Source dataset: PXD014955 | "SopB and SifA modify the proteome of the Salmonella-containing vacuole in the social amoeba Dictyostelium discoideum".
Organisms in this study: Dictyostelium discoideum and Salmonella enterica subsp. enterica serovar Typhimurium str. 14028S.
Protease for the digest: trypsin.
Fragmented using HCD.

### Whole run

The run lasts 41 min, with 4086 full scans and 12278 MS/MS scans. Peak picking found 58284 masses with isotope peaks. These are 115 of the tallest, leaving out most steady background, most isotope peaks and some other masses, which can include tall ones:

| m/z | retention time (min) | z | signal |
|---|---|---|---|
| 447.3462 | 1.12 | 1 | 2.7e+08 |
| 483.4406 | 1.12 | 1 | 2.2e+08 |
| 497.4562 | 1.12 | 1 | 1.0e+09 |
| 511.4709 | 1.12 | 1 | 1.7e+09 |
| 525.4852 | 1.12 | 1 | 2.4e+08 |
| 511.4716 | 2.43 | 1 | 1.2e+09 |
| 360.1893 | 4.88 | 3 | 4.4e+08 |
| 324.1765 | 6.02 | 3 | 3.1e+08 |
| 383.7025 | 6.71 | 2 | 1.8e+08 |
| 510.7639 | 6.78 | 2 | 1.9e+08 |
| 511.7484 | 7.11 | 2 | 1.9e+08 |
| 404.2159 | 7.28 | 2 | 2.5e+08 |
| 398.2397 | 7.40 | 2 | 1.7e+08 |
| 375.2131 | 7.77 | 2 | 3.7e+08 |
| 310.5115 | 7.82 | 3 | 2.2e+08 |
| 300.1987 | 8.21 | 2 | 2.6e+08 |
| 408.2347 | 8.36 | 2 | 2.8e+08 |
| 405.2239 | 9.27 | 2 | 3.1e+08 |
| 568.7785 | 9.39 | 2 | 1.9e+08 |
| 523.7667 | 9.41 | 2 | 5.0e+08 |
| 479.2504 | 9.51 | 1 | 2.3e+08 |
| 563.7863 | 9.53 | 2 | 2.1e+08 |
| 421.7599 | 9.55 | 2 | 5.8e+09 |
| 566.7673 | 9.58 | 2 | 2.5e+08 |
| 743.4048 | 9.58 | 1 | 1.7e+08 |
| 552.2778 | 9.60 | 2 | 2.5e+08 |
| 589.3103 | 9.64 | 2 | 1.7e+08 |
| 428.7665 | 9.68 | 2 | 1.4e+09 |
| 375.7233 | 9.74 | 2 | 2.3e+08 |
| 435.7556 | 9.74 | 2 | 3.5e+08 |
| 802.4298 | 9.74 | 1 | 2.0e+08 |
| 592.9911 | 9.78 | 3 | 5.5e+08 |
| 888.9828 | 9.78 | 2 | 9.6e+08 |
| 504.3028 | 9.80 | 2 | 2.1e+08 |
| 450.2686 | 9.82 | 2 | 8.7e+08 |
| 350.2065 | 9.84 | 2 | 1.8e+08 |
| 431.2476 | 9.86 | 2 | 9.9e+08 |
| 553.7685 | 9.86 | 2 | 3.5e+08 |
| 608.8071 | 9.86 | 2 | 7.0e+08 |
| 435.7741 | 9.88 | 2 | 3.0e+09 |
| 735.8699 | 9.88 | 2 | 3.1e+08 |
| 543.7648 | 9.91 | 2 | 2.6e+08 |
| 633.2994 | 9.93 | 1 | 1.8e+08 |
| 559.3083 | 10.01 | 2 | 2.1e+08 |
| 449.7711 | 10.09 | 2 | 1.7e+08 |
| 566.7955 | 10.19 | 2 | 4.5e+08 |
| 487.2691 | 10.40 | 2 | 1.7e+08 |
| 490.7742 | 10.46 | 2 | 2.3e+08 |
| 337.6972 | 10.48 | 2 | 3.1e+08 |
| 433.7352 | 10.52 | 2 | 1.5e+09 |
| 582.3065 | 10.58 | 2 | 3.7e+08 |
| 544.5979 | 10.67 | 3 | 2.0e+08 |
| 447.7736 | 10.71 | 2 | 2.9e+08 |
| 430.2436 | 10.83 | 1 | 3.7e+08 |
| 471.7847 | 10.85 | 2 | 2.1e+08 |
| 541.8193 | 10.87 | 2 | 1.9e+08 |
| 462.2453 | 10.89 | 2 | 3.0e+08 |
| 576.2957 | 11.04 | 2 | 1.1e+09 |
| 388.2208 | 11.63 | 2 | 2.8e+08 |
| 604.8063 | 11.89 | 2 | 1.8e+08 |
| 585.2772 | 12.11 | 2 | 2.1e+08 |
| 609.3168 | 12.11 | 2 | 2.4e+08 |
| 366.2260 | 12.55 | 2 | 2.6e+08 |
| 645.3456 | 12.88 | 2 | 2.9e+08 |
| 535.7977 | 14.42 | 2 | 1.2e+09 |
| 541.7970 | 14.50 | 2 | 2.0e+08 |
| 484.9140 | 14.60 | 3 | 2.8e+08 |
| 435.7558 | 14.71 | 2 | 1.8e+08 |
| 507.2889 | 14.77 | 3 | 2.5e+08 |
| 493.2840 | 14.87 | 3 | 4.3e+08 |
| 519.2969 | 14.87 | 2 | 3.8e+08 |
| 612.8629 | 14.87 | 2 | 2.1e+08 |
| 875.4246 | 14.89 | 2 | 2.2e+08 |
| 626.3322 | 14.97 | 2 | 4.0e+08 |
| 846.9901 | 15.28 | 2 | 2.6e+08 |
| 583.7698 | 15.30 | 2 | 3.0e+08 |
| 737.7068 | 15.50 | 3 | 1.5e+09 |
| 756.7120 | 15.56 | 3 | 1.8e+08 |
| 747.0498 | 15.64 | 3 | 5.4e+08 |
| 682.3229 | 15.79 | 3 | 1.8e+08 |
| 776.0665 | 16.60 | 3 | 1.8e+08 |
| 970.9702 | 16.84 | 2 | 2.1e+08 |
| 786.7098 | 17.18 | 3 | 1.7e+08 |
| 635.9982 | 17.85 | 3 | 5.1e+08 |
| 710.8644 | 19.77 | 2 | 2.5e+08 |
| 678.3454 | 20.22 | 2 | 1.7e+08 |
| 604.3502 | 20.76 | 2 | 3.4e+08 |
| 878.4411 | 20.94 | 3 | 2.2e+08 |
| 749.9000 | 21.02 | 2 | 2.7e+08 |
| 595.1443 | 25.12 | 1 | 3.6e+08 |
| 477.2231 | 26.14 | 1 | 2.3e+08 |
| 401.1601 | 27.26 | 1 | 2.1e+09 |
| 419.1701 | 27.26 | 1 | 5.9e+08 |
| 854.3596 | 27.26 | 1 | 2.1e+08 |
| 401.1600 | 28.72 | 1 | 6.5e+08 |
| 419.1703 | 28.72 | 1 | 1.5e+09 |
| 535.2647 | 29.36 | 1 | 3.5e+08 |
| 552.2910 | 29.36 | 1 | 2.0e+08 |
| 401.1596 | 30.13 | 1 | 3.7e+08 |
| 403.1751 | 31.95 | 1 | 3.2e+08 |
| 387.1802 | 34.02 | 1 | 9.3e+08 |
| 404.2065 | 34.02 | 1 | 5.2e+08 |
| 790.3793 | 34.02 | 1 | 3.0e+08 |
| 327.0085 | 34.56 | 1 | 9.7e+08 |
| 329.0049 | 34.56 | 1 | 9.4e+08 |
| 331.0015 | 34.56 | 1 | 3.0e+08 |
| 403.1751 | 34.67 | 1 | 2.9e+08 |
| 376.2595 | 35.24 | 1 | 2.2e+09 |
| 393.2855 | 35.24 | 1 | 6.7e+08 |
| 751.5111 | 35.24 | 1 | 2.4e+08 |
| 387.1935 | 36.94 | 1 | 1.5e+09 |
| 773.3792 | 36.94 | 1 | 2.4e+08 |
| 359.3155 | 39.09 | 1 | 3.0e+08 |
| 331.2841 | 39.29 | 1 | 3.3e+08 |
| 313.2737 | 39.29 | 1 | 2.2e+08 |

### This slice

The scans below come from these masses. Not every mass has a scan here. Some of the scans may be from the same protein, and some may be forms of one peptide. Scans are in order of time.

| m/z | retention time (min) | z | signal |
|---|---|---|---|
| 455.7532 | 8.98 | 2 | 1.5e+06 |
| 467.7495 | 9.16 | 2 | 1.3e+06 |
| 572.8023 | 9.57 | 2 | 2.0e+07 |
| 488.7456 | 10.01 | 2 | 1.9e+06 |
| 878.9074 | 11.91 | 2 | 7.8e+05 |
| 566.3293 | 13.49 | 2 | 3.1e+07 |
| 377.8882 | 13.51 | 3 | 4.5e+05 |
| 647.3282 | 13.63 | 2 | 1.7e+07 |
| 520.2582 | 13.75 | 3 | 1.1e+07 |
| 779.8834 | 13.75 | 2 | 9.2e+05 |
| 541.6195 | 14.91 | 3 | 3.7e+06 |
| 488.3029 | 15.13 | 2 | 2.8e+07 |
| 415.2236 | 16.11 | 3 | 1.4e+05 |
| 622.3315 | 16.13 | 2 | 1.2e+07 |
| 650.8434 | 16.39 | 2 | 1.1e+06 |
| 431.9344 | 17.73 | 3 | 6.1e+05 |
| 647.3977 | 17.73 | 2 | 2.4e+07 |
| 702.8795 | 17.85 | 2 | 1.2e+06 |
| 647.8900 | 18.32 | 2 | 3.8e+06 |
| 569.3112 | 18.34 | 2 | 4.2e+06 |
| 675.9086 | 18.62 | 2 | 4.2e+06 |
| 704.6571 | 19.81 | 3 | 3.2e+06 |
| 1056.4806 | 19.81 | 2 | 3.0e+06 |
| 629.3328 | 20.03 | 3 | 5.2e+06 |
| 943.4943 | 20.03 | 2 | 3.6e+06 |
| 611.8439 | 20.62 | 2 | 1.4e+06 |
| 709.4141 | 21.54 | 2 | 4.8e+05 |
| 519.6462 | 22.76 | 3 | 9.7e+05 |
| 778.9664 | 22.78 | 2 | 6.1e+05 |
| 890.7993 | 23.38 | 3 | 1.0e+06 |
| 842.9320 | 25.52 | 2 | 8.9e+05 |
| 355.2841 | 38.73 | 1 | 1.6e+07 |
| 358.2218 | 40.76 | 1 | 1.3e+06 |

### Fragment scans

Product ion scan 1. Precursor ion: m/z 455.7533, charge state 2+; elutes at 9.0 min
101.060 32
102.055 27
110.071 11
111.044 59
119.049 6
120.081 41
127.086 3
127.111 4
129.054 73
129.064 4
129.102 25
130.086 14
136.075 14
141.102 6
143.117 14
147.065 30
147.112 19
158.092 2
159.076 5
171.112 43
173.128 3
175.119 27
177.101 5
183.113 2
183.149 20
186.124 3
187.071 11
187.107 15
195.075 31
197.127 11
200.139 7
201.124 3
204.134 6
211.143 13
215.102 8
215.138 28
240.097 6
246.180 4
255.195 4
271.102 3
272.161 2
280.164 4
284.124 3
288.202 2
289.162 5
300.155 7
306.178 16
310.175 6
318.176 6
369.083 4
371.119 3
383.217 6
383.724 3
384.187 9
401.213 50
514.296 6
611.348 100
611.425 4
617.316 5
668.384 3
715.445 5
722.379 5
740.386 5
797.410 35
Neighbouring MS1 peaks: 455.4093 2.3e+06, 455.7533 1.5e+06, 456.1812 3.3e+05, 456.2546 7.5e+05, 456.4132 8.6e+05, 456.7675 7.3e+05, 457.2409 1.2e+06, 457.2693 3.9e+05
Putative peptide: LGEPLPER 0.95
Fragment matches: imm. E 102.055, a2 143.117, y1-NH3 158.092, b2 171.112, y1 175.119, a3 272.161, GEP internal 284.124, b3 300.155, y5^2 306.178, y3-NH3 384.187, y3 401.213, y4 514.296, y5 611.348, y6-H2O 722.379, y6 740.386, y7 797.410

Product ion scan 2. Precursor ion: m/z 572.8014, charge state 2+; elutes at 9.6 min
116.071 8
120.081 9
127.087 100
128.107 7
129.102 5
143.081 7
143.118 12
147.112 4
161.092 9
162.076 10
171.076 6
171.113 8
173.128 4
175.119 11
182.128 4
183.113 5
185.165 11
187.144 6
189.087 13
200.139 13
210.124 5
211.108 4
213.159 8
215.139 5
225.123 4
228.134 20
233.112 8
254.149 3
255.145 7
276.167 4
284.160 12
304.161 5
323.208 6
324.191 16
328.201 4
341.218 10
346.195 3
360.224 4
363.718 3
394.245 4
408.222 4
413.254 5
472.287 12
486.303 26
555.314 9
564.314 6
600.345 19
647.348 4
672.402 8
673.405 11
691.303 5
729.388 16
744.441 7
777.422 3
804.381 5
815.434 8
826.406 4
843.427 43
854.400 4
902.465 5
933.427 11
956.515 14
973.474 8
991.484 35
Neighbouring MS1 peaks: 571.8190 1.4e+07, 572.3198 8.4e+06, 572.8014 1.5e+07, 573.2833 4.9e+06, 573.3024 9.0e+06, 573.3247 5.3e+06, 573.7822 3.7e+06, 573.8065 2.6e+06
Putative peptide: STINENPLTR 0.99
Fragment matches: a2 161.092, b2-H2O 171.076, y1 175.119, b2 189.087, y2 276.167, b3-H2O 284.160, y4 486.303, y5 600.345, y6 729.388, y7-NH3 826.406, y7 843.427, y8 956.515

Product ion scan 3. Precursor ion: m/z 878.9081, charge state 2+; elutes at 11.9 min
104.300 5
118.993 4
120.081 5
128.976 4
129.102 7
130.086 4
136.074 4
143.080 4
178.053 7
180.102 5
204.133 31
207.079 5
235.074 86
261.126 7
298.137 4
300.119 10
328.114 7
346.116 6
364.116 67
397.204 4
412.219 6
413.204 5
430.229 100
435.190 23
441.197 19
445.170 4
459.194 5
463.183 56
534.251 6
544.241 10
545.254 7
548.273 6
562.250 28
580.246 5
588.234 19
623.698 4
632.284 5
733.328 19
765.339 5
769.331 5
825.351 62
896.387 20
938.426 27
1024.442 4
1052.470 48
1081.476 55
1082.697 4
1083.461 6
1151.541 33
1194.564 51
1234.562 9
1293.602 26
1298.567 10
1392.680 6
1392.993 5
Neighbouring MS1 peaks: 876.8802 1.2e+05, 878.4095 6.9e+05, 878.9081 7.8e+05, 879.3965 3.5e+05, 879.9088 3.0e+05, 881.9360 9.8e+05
Putative peptide: M(ox)SEVVLGQYTSDPEGK with an M+1 precursor 0.99
Fragment matches: y1-H2O 129.102, y1-NH3 130.086, imm. Y 136.074, y2 204.133, a2 207.079, b2 235.074, b3-CH4SO 300.119, b3 364.116, y4-H2O 412.219, y4-NH3 413.204, y4 430.229, a4 435.190, b4-H2O 445.170, b4 463.183, b5-H2O 544.241, y5 545.254, b5 562.250, y6 632.284, y7 733.328, y8 896.387, y9 1024.442, y10 1081.476, y11 1194.564, y13 1392.680

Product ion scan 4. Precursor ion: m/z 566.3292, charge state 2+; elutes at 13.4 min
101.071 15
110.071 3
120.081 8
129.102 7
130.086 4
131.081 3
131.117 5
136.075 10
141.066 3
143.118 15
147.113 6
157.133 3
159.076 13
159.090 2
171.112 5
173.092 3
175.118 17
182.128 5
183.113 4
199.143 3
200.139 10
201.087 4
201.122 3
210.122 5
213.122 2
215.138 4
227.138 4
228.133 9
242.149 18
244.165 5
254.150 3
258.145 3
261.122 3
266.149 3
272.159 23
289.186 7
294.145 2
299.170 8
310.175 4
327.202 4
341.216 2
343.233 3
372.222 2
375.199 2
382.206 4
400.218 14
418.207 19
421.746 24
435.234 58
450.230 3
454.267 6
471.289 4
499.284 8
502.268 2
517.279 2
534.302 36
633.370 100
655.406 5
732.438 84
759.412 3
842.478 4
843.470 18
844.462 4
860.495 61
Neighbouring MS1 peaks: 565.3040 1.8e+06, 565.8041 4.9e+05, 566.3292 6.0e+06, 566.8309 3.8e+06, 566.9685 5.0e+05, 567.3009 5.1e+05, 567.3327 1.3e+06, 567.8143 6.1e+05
Putative peptide: TGIQVVVPYR 0.99
Fragment matches: imm. Q 101.071, a2 131.081, imm. Y 136.075, b2-H2O 141.066, GI-CO internal 143.118, b2 159.076, GI internal 171.112, y1 175.118, VV internal 199.143, QV-CO internal 200.139, QV internal 228.133, IQ internal 242.149, a3 244.165, b3-H2O 254.150, PY internal 261.122, b3 272.159, GIQ internal 299.170, QVV internal 327.202, IQV internal 341.216, a4 372.222, b4-H2O 382.206, b4 400.218, y3-NH3 418.207, y3 435.234, a5 471.289, b5 499.284, y4-NH3 517.279, y4 534.302, y5 633.370, y6 732.438, y7-NH3 843.470, y7 860.495

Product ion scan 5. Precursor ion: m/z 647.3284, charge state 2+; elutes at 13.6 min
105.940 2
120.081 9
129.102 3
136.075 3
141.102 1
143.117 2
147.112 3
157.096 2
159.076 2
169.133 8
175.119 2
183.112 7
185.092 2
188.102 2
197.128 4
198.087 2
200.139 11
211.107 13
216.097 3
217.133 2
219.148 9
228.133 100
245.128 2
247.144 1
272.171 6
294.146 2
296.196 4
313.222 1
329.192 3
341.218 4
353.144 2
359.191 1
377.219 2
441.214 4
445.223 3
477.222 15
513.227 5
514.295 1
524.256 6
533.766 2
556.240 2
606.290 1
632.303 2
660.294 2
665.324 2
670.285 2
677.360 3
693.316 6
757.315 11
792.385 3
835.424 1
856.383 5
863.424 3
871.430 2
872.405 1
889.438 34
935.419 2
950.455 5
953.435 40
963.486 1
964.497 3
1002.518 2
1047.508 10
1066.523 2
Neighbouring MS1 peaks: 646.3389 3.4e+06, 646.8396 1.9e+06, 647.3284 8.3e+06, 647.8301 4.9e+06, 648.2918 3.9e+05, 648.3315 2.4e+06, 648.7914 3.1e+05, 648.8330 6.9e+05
Putative peptide: LNIPVSNDFM(ox)K 0.99
Fragment matches: imm. F 120.081, y1-H2O 129.102, y1 147.112, PV-CO internal 169.133, PV internal 197.128, a2 200.139, b2-NH3 211.107, b2 228.133, y2 294.146, a3 313.222, b3 341.218, y3-CH4SO 377.219, y3 441.214, y8-CH4SO^2 445.223, y8^2 477.222, PVSND internal 513.227, y9^2 533.766, y4 556.240, y5-CH4SO 606.290, PVSNDF internal 660.294, y5 670.285, y6-CH4SO 693.316, y6 757.315, y7-CH4SO 792.385, b8-H2O 835.424, y7 856.383, y8-CH4SO 889.438, y8-H2O 935.419, y8 953.435, y9-CH4SO 1002.518, y9 1066.523

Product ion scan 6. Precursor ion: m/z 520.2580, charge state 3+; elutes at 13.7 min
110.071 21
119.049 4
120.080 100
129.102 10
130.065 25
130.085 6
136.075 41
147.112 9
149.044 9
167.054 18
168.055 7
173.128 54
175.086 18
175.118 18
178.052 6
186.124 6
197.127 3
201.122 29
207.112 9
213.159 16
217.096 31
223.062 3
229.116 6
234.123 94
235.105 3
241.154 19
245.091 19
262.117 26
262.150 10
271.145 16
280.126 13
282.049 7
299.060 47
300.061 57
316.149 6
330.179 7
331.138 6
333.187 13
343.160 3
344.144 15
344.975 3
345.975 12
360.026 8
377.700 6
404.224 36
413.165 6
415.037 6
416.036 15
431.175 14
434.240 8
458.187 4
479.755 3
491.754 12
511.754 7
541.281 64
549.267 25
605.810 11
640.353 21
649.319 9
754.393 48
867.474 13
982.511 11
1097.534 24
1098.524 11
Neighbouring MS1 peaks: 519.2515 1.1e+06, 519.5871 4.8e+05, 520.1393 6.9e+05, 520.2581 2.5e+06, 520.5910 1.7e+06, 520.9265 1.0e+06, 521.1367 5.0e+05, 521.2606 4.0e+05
Putative peptide: NFSLDDINVHAASR 0.99
Fragment matches: imm. H 110.071, imm. F 120.080, SL-CO internal 173.128, y1 175.118, SL internal 201.122, FS-CO internal 207.112, FS-H2O internal 217.096, LD internal 229.116, a2 234.123, FS internal 235.105, b2-NH3 245.091, b2 262.117, y2 262.150, y5^2 271.145, SLD internal 316.149, b3-H2O 331.138, y3 333.187, DIN internal 343.160, LDD internal 344.144, y7^2 377.700, y4 404.224, SLDD internal 431.175, y8^2 434.240, DDIN internal 458.187, y9^2 491.754, y5 541.281, y10^2 549.267, y11^2 605.810, y6 640.353, y7 754.393, y8 867.474, y9 982.511, y10 1097.534

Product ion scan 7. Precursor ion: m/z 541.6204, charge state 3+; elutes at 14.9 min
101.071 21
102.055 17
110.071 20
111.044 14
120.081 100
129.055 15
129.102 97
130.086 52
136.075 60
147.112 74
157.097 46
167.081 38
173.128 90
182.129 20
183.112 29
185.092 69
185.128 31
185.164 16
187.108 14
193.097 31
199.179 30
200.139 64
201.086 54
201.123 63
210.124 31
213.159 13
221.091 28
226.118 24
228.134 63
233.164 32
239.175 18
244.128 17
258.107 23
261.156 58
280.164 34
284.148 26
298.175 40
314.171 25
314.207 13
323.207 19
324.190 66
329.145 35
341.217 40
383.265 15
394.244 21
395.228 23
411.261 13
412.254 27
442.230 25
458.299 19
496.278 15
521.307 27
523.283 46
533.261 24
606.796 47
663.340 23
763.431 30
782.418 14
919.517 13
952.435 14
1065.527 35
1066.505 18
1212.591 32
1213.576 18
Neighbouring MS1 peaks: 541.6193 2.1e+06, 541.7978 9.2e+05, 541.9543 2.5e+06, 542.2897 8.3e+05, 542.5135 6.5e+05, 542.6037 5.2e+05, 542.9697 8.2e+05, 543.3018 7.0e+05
Putative peptide: PSIIFGDEDKFINK 0.99
Fragment matches: imm. E 102.055, imm. F 120.081, y1-H2O 129.102, y1-NH3 130.086, y1 147.112, a2 157.097, b2-H2O 167.081, b2 185.092, y2-NH3 244.128, y2 261.156, b3-H2O 280.164, b3 298.175, SII internal 314.207, a4 383.265, b4 411.261, y4 521.307, y9^2 533.261, y10^2 606.796, y11^2 663.340, y9 1065.527, y10 1212.591

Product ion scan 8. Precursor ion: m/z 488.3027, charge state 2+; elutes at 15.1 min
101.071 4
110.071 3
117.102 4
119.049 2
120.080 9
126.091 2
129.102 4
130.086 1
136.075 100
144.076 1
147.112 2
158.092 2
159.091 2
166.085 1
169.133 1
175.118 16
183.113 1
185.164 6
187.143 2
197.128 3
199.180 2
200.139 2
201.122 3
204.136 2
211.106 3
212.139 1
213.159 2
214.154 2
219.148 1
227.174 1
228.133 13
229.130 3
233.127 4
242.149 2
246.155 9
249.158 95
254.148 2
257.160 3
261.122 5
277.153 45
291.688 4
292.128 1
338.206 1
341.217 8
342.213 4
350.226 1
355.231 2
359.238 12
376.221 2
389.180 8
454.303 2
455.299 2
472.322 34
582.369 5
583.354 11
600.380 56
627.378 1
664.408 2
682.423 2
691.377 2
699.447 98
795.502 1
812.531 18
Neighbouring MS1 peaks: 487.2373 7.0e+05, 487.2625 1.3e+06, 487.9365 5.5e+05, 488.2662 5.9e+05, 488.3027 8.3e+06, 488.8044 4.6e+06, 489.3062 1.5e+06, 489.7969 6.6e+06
Putative peptide: YLVQLLAR 0.99
Fragment matches: imm. Q 101.071, imm. Y 136.075, y1-NH3 158.092, y1 175.118, LV-CO internal 185.164, LL-CO internal 199.180, VQ-CO internal 200.139, LV internal 213.159, QL-CO internal 214.154, LL internal 227.174, VQ internal 228.133, y2-NH3 229.130, QL internal 242.149, y2 246.155, a2 249.158, b2 277.153, LVQ internal 341.217, y3-NH3 342.213, y6^2 350.226, QLL internal 355.231, y3 359.238, b3 376.221, LVQL internal 454.303, y4-NH3 455.299, y4 472.322, y5-NH3 583.354, y5 600.380, y6-NH3 682.423, y6 699.447, y7-NH3 795.502, y7 812.531

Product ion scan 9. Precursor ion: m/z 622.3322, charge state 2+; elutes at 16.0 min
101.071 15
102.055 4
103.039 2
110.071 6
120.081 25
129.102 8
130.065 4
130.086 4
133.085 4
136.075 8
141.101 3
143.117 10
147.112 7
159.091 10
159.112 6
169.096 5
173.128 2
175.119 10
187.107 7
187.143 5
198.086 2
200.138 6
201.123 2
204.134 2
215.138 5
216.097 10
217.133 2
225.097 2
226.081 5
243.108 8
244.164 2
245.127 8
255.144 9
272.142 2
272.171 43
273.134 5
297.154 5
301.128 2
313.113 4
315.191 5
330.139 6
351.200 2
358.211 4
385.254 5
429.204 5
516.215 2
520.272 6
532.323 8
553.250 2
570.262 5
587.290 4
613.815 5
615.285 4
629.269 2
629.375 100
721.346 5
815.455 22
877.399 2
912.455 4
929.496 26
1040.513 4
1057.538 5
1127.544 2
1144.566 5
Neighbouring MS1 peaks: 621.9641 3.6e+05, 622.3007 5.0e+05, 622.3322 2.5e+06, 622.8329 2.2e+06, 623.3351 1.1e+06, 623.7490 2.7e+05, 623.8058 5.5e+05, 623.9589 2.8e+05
Putative peptide: VSQNWPFIPR 0.99
Fragment matches: imm. Q 101.071, imm. F 120.081, imm. W 159.091, a2 159.112, b2-H2O 169.096, y1 175.119, b2 187.107, SQ-H2O internal 198.086, SQ internal 216.097, PF-CO internal 217.133, QN internal 243.108, PF internal 245.127, y2-NH3 255.144, y2 272.171, NW-CO internal 273.134, b3-H2O 297.154, NW internal 301.128, y5^2 315.191, SQN internal 330.139, PFI internal 358.211, y3 385.254, b4 429.204, SQNW internal 516.215, y4 532.323, a5 587.290, p-NH3^2 613.815, b5 615.285, y5 629.375, y6 815.455, y7 929.496

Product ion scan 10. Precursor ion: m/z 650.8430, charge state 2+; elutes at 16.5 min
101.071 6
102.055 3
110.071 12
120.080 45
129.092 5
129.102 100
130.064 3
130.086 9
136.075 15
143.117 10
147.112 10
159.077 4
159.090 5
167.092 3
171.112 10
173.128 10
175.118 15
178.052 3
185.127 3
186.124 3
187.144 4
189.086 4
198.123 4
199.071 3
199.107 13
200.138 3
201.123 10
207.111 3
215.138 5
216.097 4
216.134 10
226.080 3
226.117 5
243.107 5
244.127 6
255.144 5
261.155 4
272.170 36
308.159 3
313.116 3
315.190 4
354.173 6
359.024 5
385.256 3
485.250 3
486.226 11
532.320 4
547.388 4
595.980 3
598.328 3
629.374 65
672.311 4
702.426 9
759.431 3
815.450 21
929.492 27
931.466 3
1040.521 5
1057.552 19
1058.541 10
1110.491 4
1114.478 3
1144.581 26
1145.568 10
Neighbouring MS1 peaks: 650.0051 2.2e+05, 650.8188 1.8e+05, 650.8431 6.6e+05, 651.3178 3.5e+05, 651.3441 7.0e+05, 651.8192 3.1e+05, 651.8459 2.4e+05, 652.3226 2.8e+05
Compared with scan 9, the neutral mass is about 57.02 Da heavier. The peaks in common include that scan's y1, y2, y3, y4, y5, y5^2, y6 and y7. Shifted by that mass: scan 9's b2 to 244.127, b4 to 486.226, b5 to 672.311.
Putative peptide: (cam)-VSQNWPFIPR 0.90
Fragment matches: imm. Q 101.071, imm. F 120.080, a1 129.102, imm. W 159.090, y1 175.118, SQ internal 216.097, a2 216.134, b2-H2O 226.117, QN internal 243.107, b2 244.127, y2-NH3 255.144, y2 272.170, y5^2 315.190, b3-H2O 354.173, y3 385.256, b4 486.226, y4 532.320, y5 629.374, b5 672.311, y6 815.450, y7 929.492, y8-NH3 1040.521, y8 1057.552, y9 1144.581

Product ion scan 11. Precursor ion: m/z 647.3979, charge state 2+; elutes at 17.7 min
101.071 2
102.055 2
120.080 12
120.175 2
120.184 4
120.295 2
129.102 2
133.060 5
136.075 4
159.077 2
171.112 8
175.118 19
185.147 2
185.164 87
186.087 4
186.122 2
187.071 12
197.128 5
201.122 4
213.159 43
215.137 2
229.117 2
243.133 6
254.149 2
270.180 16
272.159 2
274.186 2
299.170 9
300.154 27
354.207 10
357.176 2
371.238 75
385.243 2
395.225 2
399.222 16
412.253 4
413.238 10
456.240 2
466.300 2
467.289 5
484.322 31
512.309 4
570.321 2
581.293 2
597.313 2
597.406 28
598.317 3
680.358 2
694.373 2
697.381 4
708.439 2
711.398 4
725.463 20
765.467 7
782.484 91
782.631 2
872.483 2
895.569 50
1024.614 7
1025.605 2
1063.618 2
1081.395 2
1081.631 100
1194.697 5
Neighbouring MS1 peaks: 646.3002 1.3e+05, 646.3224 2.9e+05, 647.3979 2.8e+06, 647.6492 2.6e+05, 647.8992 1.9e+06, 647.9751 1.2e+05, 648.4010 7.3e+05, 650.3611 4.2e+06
Putative peptide: VLGELGQIIPVR 0.99
Fragment matches: imm. Q 101.071, imm. E 102.055, GE-CO internal 159.077, LG internal 171.112, y1 175.118, a2 185.164, GQ internal 186.087, GE internal 187.071, PV internal 197.128, b2 213.159, EL-CO internal 215.137, EL internal 243.133, b3 270.180, y2 274.186, LGQ internal 299.170, LGE internal 300.154, GELG internal 357.176, y3 371.238, b4 399.222, LGQI internal 412.253, LGEL internal 413.238, y4 484.322, b5 512.309, y5 597.406, b7-NH3 680.358, b7 697.381, y6-NH3 708.439, y6 725.463, y7 782.484, y8 895.569, y9 1024.614, y10-H2O 1063.618, y10 1081.631

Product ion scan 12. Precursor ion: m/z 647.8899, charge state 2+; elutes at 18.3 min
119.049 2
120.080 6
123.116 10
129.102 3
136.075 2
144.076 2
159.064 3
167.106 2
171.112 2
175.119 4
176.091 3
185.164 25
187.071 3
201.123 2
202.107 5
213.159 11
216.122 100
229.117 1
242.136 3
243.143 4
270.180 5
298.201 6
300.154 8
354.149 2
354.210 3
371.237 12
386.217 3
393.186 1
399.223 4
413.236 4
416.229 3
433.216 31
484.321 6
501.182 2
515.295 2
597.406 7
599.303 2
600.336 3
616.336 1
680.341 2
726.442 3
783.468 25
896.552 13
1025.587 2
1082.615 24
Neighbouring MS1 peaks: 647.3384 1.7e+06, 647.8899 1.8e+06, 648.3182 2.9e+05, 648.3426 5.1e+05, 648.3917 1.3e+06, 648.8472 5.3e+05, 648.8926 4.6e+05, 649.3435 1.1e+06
Compared with scan 11, this peptide measures about 0.98 Da heavier. The peaks in common include scan 11's b2, b3, b4, y1, y3, y4 and y5. Moved by the same mass: that scan's y6 to 726.442, y7 to 783.468, y8 to 896.552, y9 to 1025.587, y10 to 1082.615.
Putative peptide: VLGELGQ(deam)IIPVR 0.99
Fragment matches: y1 175.119, a2 185.164, b2 213.159, b3 270.180, LGE internal 300.154, y3-NH3 354.210, y3 371.237, b4 399.223, LGEL internal 413.236, y4 484.321, y5 597.406, y6 726.442, y7 783.468, y8 896.552, y9 1025.587, y10 1082.615

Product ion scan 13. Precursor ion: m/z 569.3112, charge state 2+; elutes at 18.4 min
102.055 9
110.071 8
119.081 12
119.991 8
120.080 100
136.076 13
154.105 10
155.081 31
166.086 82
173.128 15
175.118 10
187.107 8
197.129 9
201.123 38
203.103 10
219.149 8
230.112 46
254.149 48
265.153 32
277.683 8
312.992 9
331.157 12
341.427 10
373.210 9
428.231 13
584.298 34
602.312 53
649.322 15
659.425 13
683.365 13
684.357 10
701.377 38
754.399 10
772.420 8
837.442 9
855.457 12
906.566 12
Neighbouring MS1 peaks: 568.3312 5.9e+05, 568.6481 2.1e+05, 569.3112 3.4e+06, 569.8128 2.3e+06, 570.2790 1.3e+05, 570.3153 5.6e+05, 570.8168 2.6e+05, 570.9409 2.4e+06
Putative peptide: TQTTGLVATVF 0.99
Fragment matches: imm. F 120.080, y1 166.086, TV-CO internal 173.128, TV internal 201.123, TT internal 203.103, b2 230.112, y2 265.153, b3 331.157, b6-H2O 584.298, b6 602.312, b7-H2O 683.365, b7-NH3 684.357, b7 701.377, b8-H2O 754.399, b8 772.420, b9-H2O 855.457

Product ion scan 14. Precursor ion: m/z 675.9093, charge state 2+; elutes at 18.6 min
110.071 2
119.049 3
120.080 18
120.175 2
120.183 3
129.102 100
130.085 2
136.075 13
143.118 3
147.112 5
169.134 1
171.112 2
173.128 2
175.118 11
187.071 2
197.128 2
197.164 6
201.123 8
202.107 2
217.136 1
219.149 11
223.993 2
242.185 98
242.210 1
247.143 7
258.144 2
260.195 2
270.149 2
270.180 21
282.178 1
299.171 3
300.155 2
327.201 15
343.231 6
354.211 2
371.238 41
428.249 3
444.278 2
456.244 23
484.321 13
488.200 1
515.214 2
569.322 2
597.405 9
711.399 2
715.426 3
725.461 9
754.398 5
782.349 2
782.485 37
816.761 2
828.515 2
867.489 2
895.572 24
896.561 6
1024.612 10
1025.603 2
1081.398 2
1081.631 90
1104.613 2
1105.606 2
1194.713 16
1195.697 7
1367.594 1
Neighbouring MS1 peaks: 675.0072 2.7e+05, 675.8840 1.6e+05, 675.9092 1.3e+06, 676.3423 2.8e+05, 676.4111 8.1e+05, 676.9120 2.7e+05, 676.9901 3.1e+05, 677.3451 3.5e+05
Against scan 11, this peptide measures about 57.02 Da heavier. Recurring here: scan 11's y3, y4, y5, y6, y7, y8, y9 and y10. Moved by the same mass: scan 11's b2 to 270.180, b3 to 327.201, b4 to 456.244, b5 to 569.322.
Putative peptide: (cam)-VLGELGQIIPVR 0.90
Fragment matches: a1 129.102, LG-CO internal 143.118, PV-CO internal 169.134, LG internal 171.112, y1 175.118, GE internal 187.071, PV internal 197.128, a2 242.185, b2 270.180, LGQ internal 299.171, LGE internal 300.155, b3 327.201, y3-NH3 354.211, y3 371.238, a4 428.249, b4 456.244, y4 484.321, b5 569.322, y5 597.405, y6 725.461, y7 782.485, b8 867.489, y8 895.572, y9 1024.612, y10 1081.631, y11 1194.713

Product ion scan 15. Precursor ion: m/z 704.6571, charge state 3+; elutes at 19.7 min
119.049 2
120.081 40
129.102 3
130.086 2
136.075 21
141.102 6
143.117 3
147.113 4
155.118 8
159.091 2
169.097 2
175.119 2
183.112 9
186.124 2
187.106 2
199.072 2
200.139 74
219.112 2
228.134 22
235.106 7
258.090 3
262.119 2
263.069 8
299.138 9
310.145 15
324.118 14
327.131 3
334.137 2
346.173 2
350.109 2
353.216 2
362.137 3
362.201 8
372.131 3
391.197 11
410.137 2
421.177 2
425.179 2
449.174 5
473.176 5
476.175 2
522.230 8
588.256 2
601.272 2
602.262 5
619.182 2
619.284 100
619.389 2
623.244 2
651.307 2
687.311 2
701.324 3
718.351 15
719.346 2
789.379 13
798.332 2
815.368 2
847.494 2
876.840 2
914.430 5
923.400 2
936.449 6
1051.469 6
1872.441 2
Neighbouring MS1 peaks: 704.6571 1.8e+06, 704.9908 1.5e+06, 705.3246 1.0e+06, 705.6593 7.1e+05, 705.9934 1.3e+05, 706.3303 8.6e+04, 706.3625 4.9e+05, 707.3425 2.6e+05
Putative peptide: NIYYFNVM(ox)DFAVPC(cam)NTK 0.99
Fragment matches: imm. F 120.081, y1-H2O 129.102, y1-NH3 130.086, imm. Y 136.075, y1 147.113, a2 200.139, FA internal 219.112, b2 228.134, PC(cam) internal 258.090, FN internal 262.119, M(ox)D internal 263.069, YY-CO internal 299.138, y5^2 310.145, YY internal 327.131, DFA internal 334.137, VM(ox)D internal 362.137, y3 362.201, PC(cam)N internal 372.131, b3 391.197, M(ox)DF internal 410.137, YFN internal 425.179, PC(cam)NT internal 473.176, NVM(ox)D internal 476.175, y4 522.230, y5-H2O 601.272, y5-NH3 602.262, y5 619.284, b5 701.324, y6 718.351, y7 789.379, b6-NH3 798.332, b6 815.368, b7 914.430, y8 936.449, y9 1051.469

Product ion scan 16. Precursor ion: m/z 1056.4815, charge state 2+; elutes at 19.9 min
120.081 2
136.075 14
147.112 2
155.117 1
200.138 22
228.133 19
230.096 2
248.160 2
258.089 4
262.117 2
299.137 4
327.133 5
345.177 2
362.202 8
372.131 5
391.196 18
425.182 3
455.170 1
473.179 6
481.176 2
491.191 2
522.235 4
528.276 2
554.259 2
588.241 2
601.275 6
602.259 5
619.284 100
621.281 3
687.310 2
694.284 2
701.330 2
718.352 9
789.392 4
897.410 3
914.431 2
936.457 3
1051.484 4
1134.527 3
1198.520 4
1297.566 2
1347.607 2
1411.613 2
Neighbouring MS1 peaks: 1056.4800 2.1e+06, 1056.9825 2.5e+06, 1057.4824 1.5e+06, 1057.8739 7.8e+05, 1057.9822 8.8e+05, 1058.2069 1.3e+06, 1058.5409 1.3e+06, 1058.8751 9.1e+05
The same neutral mass as scan 15, at another charge and at about the same time. The peaks in common include scan 15's y1, y3, y4, y5, y6, y7, y8 and y9.
Putative peptide: NIYYFNVM(ox)DFAVPC(cam)NTK 0.99
Fragment matches: imm. F 120.081, imm. Y 136.075, y1 147.112, a2 200.138, b2 228.133, PC(cam)-CO internal 230.096, y2 248.160, PC(cam) internal 258.089, FN internal 262.117, YY-CO internal 299.137, YY internal 327.133, y3-NH3 345.177, y3 362.202, PC(cam)N internal 372.131, b3 391.196, YFN internal 425.182, PC(cam)NT internal 473.179, M(ox)DFA internal 481.176, y4 522.235, b4 554.259, YYFN internal 588.241, y5-H2O 601.275, y5-NH3 602.259, y5 619.284, b5 701.330, y6 718.352, y7 789.392, b7-NH3 897.410, b7 914.431, y8 936.457, y9 1051.484, y10-CH4SO 1134.527, y10 1198.520

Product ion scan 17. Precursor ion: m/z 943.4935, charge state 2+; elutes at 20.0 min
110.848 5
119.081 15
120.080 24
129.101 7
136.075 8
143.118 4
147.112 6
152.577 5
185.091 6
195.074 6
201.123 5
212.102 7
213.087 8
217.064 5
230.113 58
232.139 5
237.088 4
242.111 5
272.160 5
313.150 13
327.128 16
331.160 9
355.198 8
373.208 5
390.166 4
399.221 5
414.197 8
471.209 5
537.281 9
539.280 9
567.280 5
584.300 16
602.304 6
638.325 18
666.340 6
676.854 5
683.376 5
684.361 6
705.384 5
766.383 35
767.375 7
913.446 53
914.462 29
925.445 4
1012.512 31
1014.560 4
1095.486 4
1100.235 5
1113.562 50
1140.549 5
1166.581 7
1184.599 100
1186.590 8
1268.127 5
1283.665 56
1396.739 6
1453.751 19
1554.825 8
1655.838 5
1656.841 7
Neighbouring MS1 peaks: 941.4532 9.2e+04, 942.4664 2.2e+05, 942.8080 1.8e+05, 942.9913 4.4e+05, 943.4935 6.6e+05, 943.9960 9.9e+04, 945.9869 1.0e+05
Putative peptide: TQTTGLVATVFGATGFTGR with an M+1 precursor 0.99
Fragment matches: imm. F 120.080, TV internal 201.123, b2-H2O 212.102, b2-NH3 213.087, b2 230.113, y2 232.139, TGL internal 272.160, b3-H2O 313.150, b3 331.160, TTGL internal 373.208, b4-H2O 414.197, b5-H2O 471.209, y5 537.281, b6-H2O 584.300, b6 602.304, y6 638.325, b7-H2O 683.376, b7-NH3 684.361, y8 766.383, y9 913.446, y10 1012.512, y11 1113.562, y12-H2O 1166.581, y12 1184.599, y13 1283.665, y14 1396.739, y15 1453.751, y16 1554.825

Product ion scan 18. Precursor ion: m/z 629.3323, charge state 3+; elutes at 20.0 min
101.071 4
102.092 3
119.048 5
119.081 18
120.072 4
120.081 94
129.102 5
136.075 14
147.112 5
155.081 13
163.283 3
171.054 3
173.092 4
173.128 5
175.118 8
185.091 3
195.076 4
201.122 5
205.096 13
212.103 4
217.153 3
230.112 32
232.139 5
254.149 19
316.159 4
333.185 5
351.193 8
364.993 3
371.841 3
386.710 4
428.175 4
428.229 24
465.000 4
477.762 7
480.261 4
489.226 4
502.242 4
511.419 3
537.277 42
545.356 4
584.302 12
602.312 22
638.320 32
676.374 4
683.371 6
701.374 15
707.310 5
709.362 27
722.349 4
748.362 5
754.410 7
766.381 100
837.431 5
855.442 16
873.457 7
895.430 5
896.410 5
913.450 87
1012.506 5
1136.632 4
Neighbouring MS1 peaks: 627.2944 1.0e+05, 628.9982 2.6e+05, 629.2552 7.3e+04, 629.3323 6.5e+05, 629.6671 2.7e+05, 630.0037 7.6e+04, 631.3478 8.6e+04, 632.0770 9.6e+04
Putative peptide: TQTTGLVATVFGATGFTGR with an M+1 precursor 0.99
Fragment matches: imm. Q 101.071, imm. F 120.081, AT-H2O internal 155.081, AT internal 173.092, TV-CO internal 173.128, y1 175.118, TV internal 201.122, FG internal 205.096, b2-H2O 212.103, b2 230.112, y2 232.139, y3-NH3 316.159, y3 333.185, y4 480.261, b5 489.226, y5 537.277, b6-H2O 584.302, b6 602.312, y6 638.320, b7-H2O 683.371, b7 701.374, y7 709.362, y8-H2O 748.362, b8-H2O 754.410, y8 766.381, b9-H2O 855.442, b9 873.457, y9-H2O 895.430, y9-NH3 896.410, y9 913.450, y10 1012.506

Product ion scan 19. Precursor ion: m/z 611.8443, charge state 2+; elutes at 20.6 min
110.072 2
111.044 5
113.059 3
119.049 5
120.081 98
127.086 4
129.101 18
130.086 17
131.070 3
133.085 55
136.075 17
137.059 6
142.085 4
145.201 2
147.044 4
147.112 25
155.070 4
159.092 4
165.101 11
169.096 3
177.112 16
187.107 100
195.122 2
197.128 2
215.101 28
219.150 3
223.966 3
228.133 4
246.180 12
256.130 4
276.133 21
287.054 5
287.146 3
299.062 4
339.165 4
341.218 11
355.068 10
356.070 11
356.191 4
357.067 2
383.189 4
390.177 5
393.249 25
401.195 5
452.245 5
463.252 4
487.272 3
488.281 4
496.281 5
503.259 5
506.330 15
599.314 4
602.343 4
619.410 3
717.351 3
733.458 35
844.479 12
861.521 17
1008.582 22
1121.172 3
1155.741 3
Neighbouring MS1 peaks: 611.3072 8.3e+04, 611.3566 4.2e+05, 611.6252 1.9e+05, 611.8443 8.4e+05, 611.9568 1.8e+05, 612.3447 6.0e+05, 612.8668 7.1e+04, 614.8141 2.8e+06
Putative peptide: DVFQNILFVK 0.99
Fragment matches: imm. F 120.081, y1-H2O 129.101, y1-NH3 130.086, y1 147.112, a2 187.107, b2 215.101, NI internal 228.133, y2 246.180, FQ internal 276.133, NIL internal 341.218, QNI internal 356.191, FQN internal 390.177, y3 393.249, NILF internal 488.281, y8-NH3^2 496.281, FQNI internal 503.259, y4 506.330, y5 619.410, b6 717.351, y6 733.458, y7-NH3 844.479, y7 861.521, y8 1008.582

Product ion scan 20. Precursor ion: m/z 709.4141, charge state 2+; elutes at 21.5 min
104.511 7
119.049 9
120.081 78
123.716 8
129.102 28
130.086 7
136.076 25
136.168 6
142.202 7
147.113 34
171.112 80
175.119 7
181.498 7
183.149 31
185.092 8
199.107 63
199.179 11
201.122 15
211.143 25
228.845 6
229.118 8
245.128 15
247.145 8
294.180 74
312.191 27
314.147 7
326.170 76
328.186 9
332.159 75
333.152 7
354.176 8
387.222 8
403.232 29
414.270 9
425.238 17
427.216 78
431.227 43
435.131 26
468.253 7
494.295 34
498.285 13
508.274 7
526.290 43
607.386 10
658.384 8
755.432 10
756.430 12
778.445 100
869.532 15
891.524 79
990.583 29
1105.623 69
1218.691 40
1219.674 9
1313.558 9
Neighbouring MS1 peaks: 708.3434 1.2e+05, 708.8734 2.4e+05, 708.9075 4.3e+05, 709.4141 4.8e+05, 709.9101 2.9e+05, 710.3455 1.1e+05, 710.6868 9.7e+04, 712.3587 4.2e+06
Putative peptide: TPLDVIGNISIFK with an M+1 precursor 0.90
Fragment matches: imm. F 120.081, y1-H2O 129.102, y1-NH3 130.086, y1 147.113, a2 171.112, PL-CO internal 183.149, b2 199.107, IS internal 201.122, PL internal 211.143, LD internal 229.118, y2 294.180, b3 312.191, PLD internal 326.170, LDV internal 328.186, PLDV internal 425.238, b4 427.216, y4 494.295, b5-H2O 508.274, b5 526.290, y5 607.386, y12^2 658.384, y7 778.445, y8 891.524, y9 990.583, y10 1105.623, y11 1218.691

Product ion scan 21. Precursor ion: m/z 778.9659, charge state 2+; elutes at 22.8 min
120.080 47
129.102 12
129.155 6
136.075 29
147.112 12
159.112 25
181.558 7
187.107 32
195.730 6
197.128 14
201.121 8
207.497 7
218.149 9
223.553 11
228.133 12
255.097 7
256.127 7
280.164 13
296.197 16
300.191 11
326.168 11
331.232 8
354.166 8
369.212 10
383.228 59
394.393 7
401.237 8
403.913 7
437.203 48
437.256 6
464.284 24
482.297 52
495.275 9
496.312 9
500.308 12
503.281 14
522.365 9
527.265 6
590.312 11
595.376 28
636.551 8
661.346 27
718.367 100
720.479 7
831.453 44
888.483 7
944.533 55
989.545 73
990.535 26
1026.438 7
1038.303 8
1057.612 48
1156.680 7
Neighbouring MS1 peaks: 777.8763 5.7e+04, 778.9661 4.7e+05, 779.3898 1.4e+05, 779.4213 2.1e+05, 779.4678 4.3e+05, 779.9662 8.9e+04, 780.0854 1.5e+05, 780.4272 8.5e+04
Putative peptide: SVLTVIILGASGDLAK 0.99
Fragment matches: y1-H2O 129.102, y1 147.112, a2 159.112, b2 187.107, y2-NH3 201.121, y2 218.149, b3 300.191, y3 331.232, b4-H2O 383.228, b4 401.237, b5-H2O 482.297, b5 500.308, y5 503.281, y6 590.312, b6-H2O 595.376, y7 661.346, y8 718.367, y9 831.453, y10 944.533, y11 1057.612, y12 1156.680

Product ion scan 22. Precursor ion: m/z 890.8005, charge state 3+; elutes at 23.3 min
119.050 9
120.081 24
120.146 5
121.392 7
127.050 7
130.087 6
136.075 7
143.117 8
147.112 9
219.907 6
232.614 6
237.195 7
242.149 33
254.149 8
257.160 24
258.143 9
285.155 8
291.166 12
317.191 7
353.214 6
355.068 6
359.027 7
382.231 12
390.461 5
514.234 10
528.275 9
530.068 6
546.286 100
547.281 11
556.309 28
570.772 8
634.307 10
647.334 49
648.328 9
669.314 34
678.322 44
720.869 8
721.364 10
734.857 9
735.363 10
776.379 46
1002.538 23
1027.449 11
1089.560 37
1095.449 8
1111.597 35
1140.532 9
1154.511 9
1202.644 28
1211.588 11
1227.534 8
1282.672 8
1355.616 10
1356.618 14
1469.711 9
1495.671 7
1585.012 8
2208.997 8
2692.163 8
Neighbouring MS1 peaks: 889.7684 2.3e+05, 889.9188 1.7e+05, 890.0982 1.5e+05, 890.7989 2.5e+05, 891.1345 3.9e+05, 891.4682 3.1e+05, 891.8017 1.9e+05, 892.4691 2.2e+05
Putative peptide: IQPLHC(cam)YDLASGILSILETPGTSGK 0.99
Fragment matches: y1-NH3 130.087, imm. Y 136.075, y1 147.112, b2 242.149, SGI internal 258.143, y3 291.166, b8^2 514.234, y6-H2O 528.275, y6 546.286, b9^2 570.772, y7 647.334, b12-H2O^2 669.314, b12^2 678.322, b13^2 734.857, b13^2 iso1 735.363, y8 776.379, y10 1002.538, b8 1027.449, y11 1089.560, b20^2 1111.597, b9 1140.532, y12 1202.644, b10 1211.588, b12 1355.616, b12 iso1 1356.618

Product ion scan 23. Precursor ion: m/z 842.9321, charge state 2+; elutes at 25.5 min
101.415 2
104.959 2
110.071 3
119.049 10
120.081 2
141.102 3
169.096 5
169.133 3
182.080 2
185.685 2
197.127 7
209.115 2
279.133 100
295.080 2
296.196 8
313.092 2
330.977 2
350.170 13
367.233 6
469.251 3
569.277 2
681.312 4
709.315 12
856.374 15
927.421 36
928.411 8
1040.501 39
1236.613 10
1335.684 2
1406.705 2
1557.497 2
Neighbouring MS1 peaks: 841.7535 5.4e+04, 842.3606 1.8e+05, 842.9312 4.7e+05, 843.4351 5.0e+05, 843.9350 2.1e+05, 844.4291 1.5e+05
Putative peptide: DDDILHFAIPVVAPY 0.99
Fragment matches: imm. H 110.071, imm. F 120.081, AP-CO internal 141.102, AP internal 169.096, PV-CO internal 169.133, y1 182.080, PV internal 197.127, y2 279.133, PVV internal 296.196, y3 350.170, PVVA internal 367.233, LHFA internal 469.251, b10^2 569.277, b6 709.315, b7 856.374, b8 927.421, b9 1040.501, b11 1236.613, b12 1335.684, b13 1406.705

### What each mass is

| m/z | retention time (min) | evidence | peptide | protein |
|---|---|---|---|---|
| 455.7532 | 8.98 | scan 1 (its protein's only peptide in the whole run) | LGEPLPER | pssA (rests on one peptide) |
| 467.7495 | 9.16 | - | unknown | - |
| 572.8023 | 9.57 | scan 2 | STINENPLTR | ndufa9 |
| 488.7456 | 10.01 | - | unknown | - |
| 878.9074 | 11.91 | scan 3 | M(ox)SEVVLGQYTSDPEGK with an M+1 precursor | g6pd-1 |
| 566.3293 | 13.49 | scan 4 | TGIQVVVPYR | ndufa9 |
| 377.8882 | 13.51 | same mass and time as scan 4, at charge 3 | TGIQVVVPYR | ndufa9 |
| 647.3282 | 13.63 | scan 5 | LNIPVSNDFM(ox)K | ndufa9 |
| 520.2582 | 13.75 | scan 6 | NFSLDDINVHAASR | ndufa9 |
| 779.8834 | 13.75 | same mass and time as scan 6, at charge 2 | NFSLDDINVHAASR | ndufa9 |
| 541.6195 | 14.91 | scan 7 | PSIIFGDEDKFINK | ndufa9 |
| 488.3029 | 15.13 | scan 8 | YLVQLLAR | ndufa9 |
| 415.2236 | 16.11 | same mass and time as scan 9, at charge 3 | VSQNWPFIPR | ndufa9 |
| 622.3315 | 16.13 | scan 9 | VSQNWPFIPR | ndufa9 |
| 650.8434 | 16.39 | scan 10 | (cam)-VSQNWPFIPR | ndufa9 |
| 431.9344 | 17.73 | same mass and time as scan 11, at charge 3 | VLGELGQIIPVR | ndufa9 |
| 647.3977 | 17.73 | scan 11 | VLGELGQIIPVR | ndufa9 |
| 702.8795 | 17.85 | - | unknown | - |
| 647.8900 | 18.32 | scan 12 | VLGELGQ(deam)IIPVR | ndufa9 |
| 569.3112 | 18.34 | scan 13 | TQTTGLVATVF | ndufa9 |
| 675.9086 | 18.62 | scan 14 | (cam)-VLGELGQIIPVR | ndufa9 |
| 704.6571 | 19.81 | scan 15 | NIYYFNVM(ox)DFAVPC(cam)NTK | MRH domain-containing protein (Q54LD2) |
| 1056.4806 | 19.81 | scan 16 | NIYYFNVM(ox)DFAVPC(cam)NTK | MRH domain-containing protein (Q54LD2) |
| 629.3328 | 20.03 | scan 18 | TQTTGLVATVFGATGFTGR with an M+1 precursor | ndufa9 |
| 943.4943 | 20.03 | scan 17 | TQTTGLVATVFGATGFTGR with an M+1 precursor | ndufa9 |
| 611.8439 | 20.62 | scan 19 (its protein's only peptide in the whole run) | DVFQNILFVK | Eukaryotic translation initiation factor 4E family protein (B0G0Z1) (rests on one peptide) |
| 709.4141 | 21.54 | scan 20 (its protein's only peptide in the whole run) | TPLDVIGNISIFK with an M+1 precursor | Eukaryotic translation initiation factor 4E family protein (B0G0Z1) (rests on one peptide) |
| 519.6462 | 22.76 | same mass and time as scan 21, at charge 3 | SVLTVIILGASGDLAK | g6pd-1 |
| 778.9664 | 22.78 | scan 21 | SVLTVIILGASGDLAK | g6pd-1 |
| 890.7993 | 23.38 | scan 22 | IQPLHC(cam)YDLASGILSILETPGTSGK | ndufa9 |
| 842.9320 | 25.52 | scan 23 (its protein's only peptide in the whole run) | DDDILHFAIPVVAPY | DUF814 family protein (Q54HA7) (rests on one peptide) |
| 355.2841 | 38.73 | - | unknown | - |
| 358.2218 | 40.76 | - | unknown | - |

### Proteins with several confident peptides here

- Scans 2, 4, 5, 6, 7, 8, 9, 10, 11, 12, 13, 14, 17, 18 and 22: 11 peptides of NADH dehydrogenase [ubiquinone] 1 alpha subcomplex subunit 9, mitochondrial (ndufa9, Q559Z0). These scans cover residues 19-28, 35-71, 82-93, 124-137, 187-200, 204-213, 220-244 and 273-283 of its 356 residues.
- Scans 3 and 21: 2 peptides of Glucose-6-phosphate 1-dehydrogenase (g6pd-1, Q557D2). These scans cover residues 9-24 and 280-295 of its 497 residues.
- Scans 19 and 20: 2 peptides of Eukaryotic translation initiation factor 4E family protein (DDB_G0270910, B0G0Z1). These scans cover residues 148-160 and 245-254 of its 977 residues.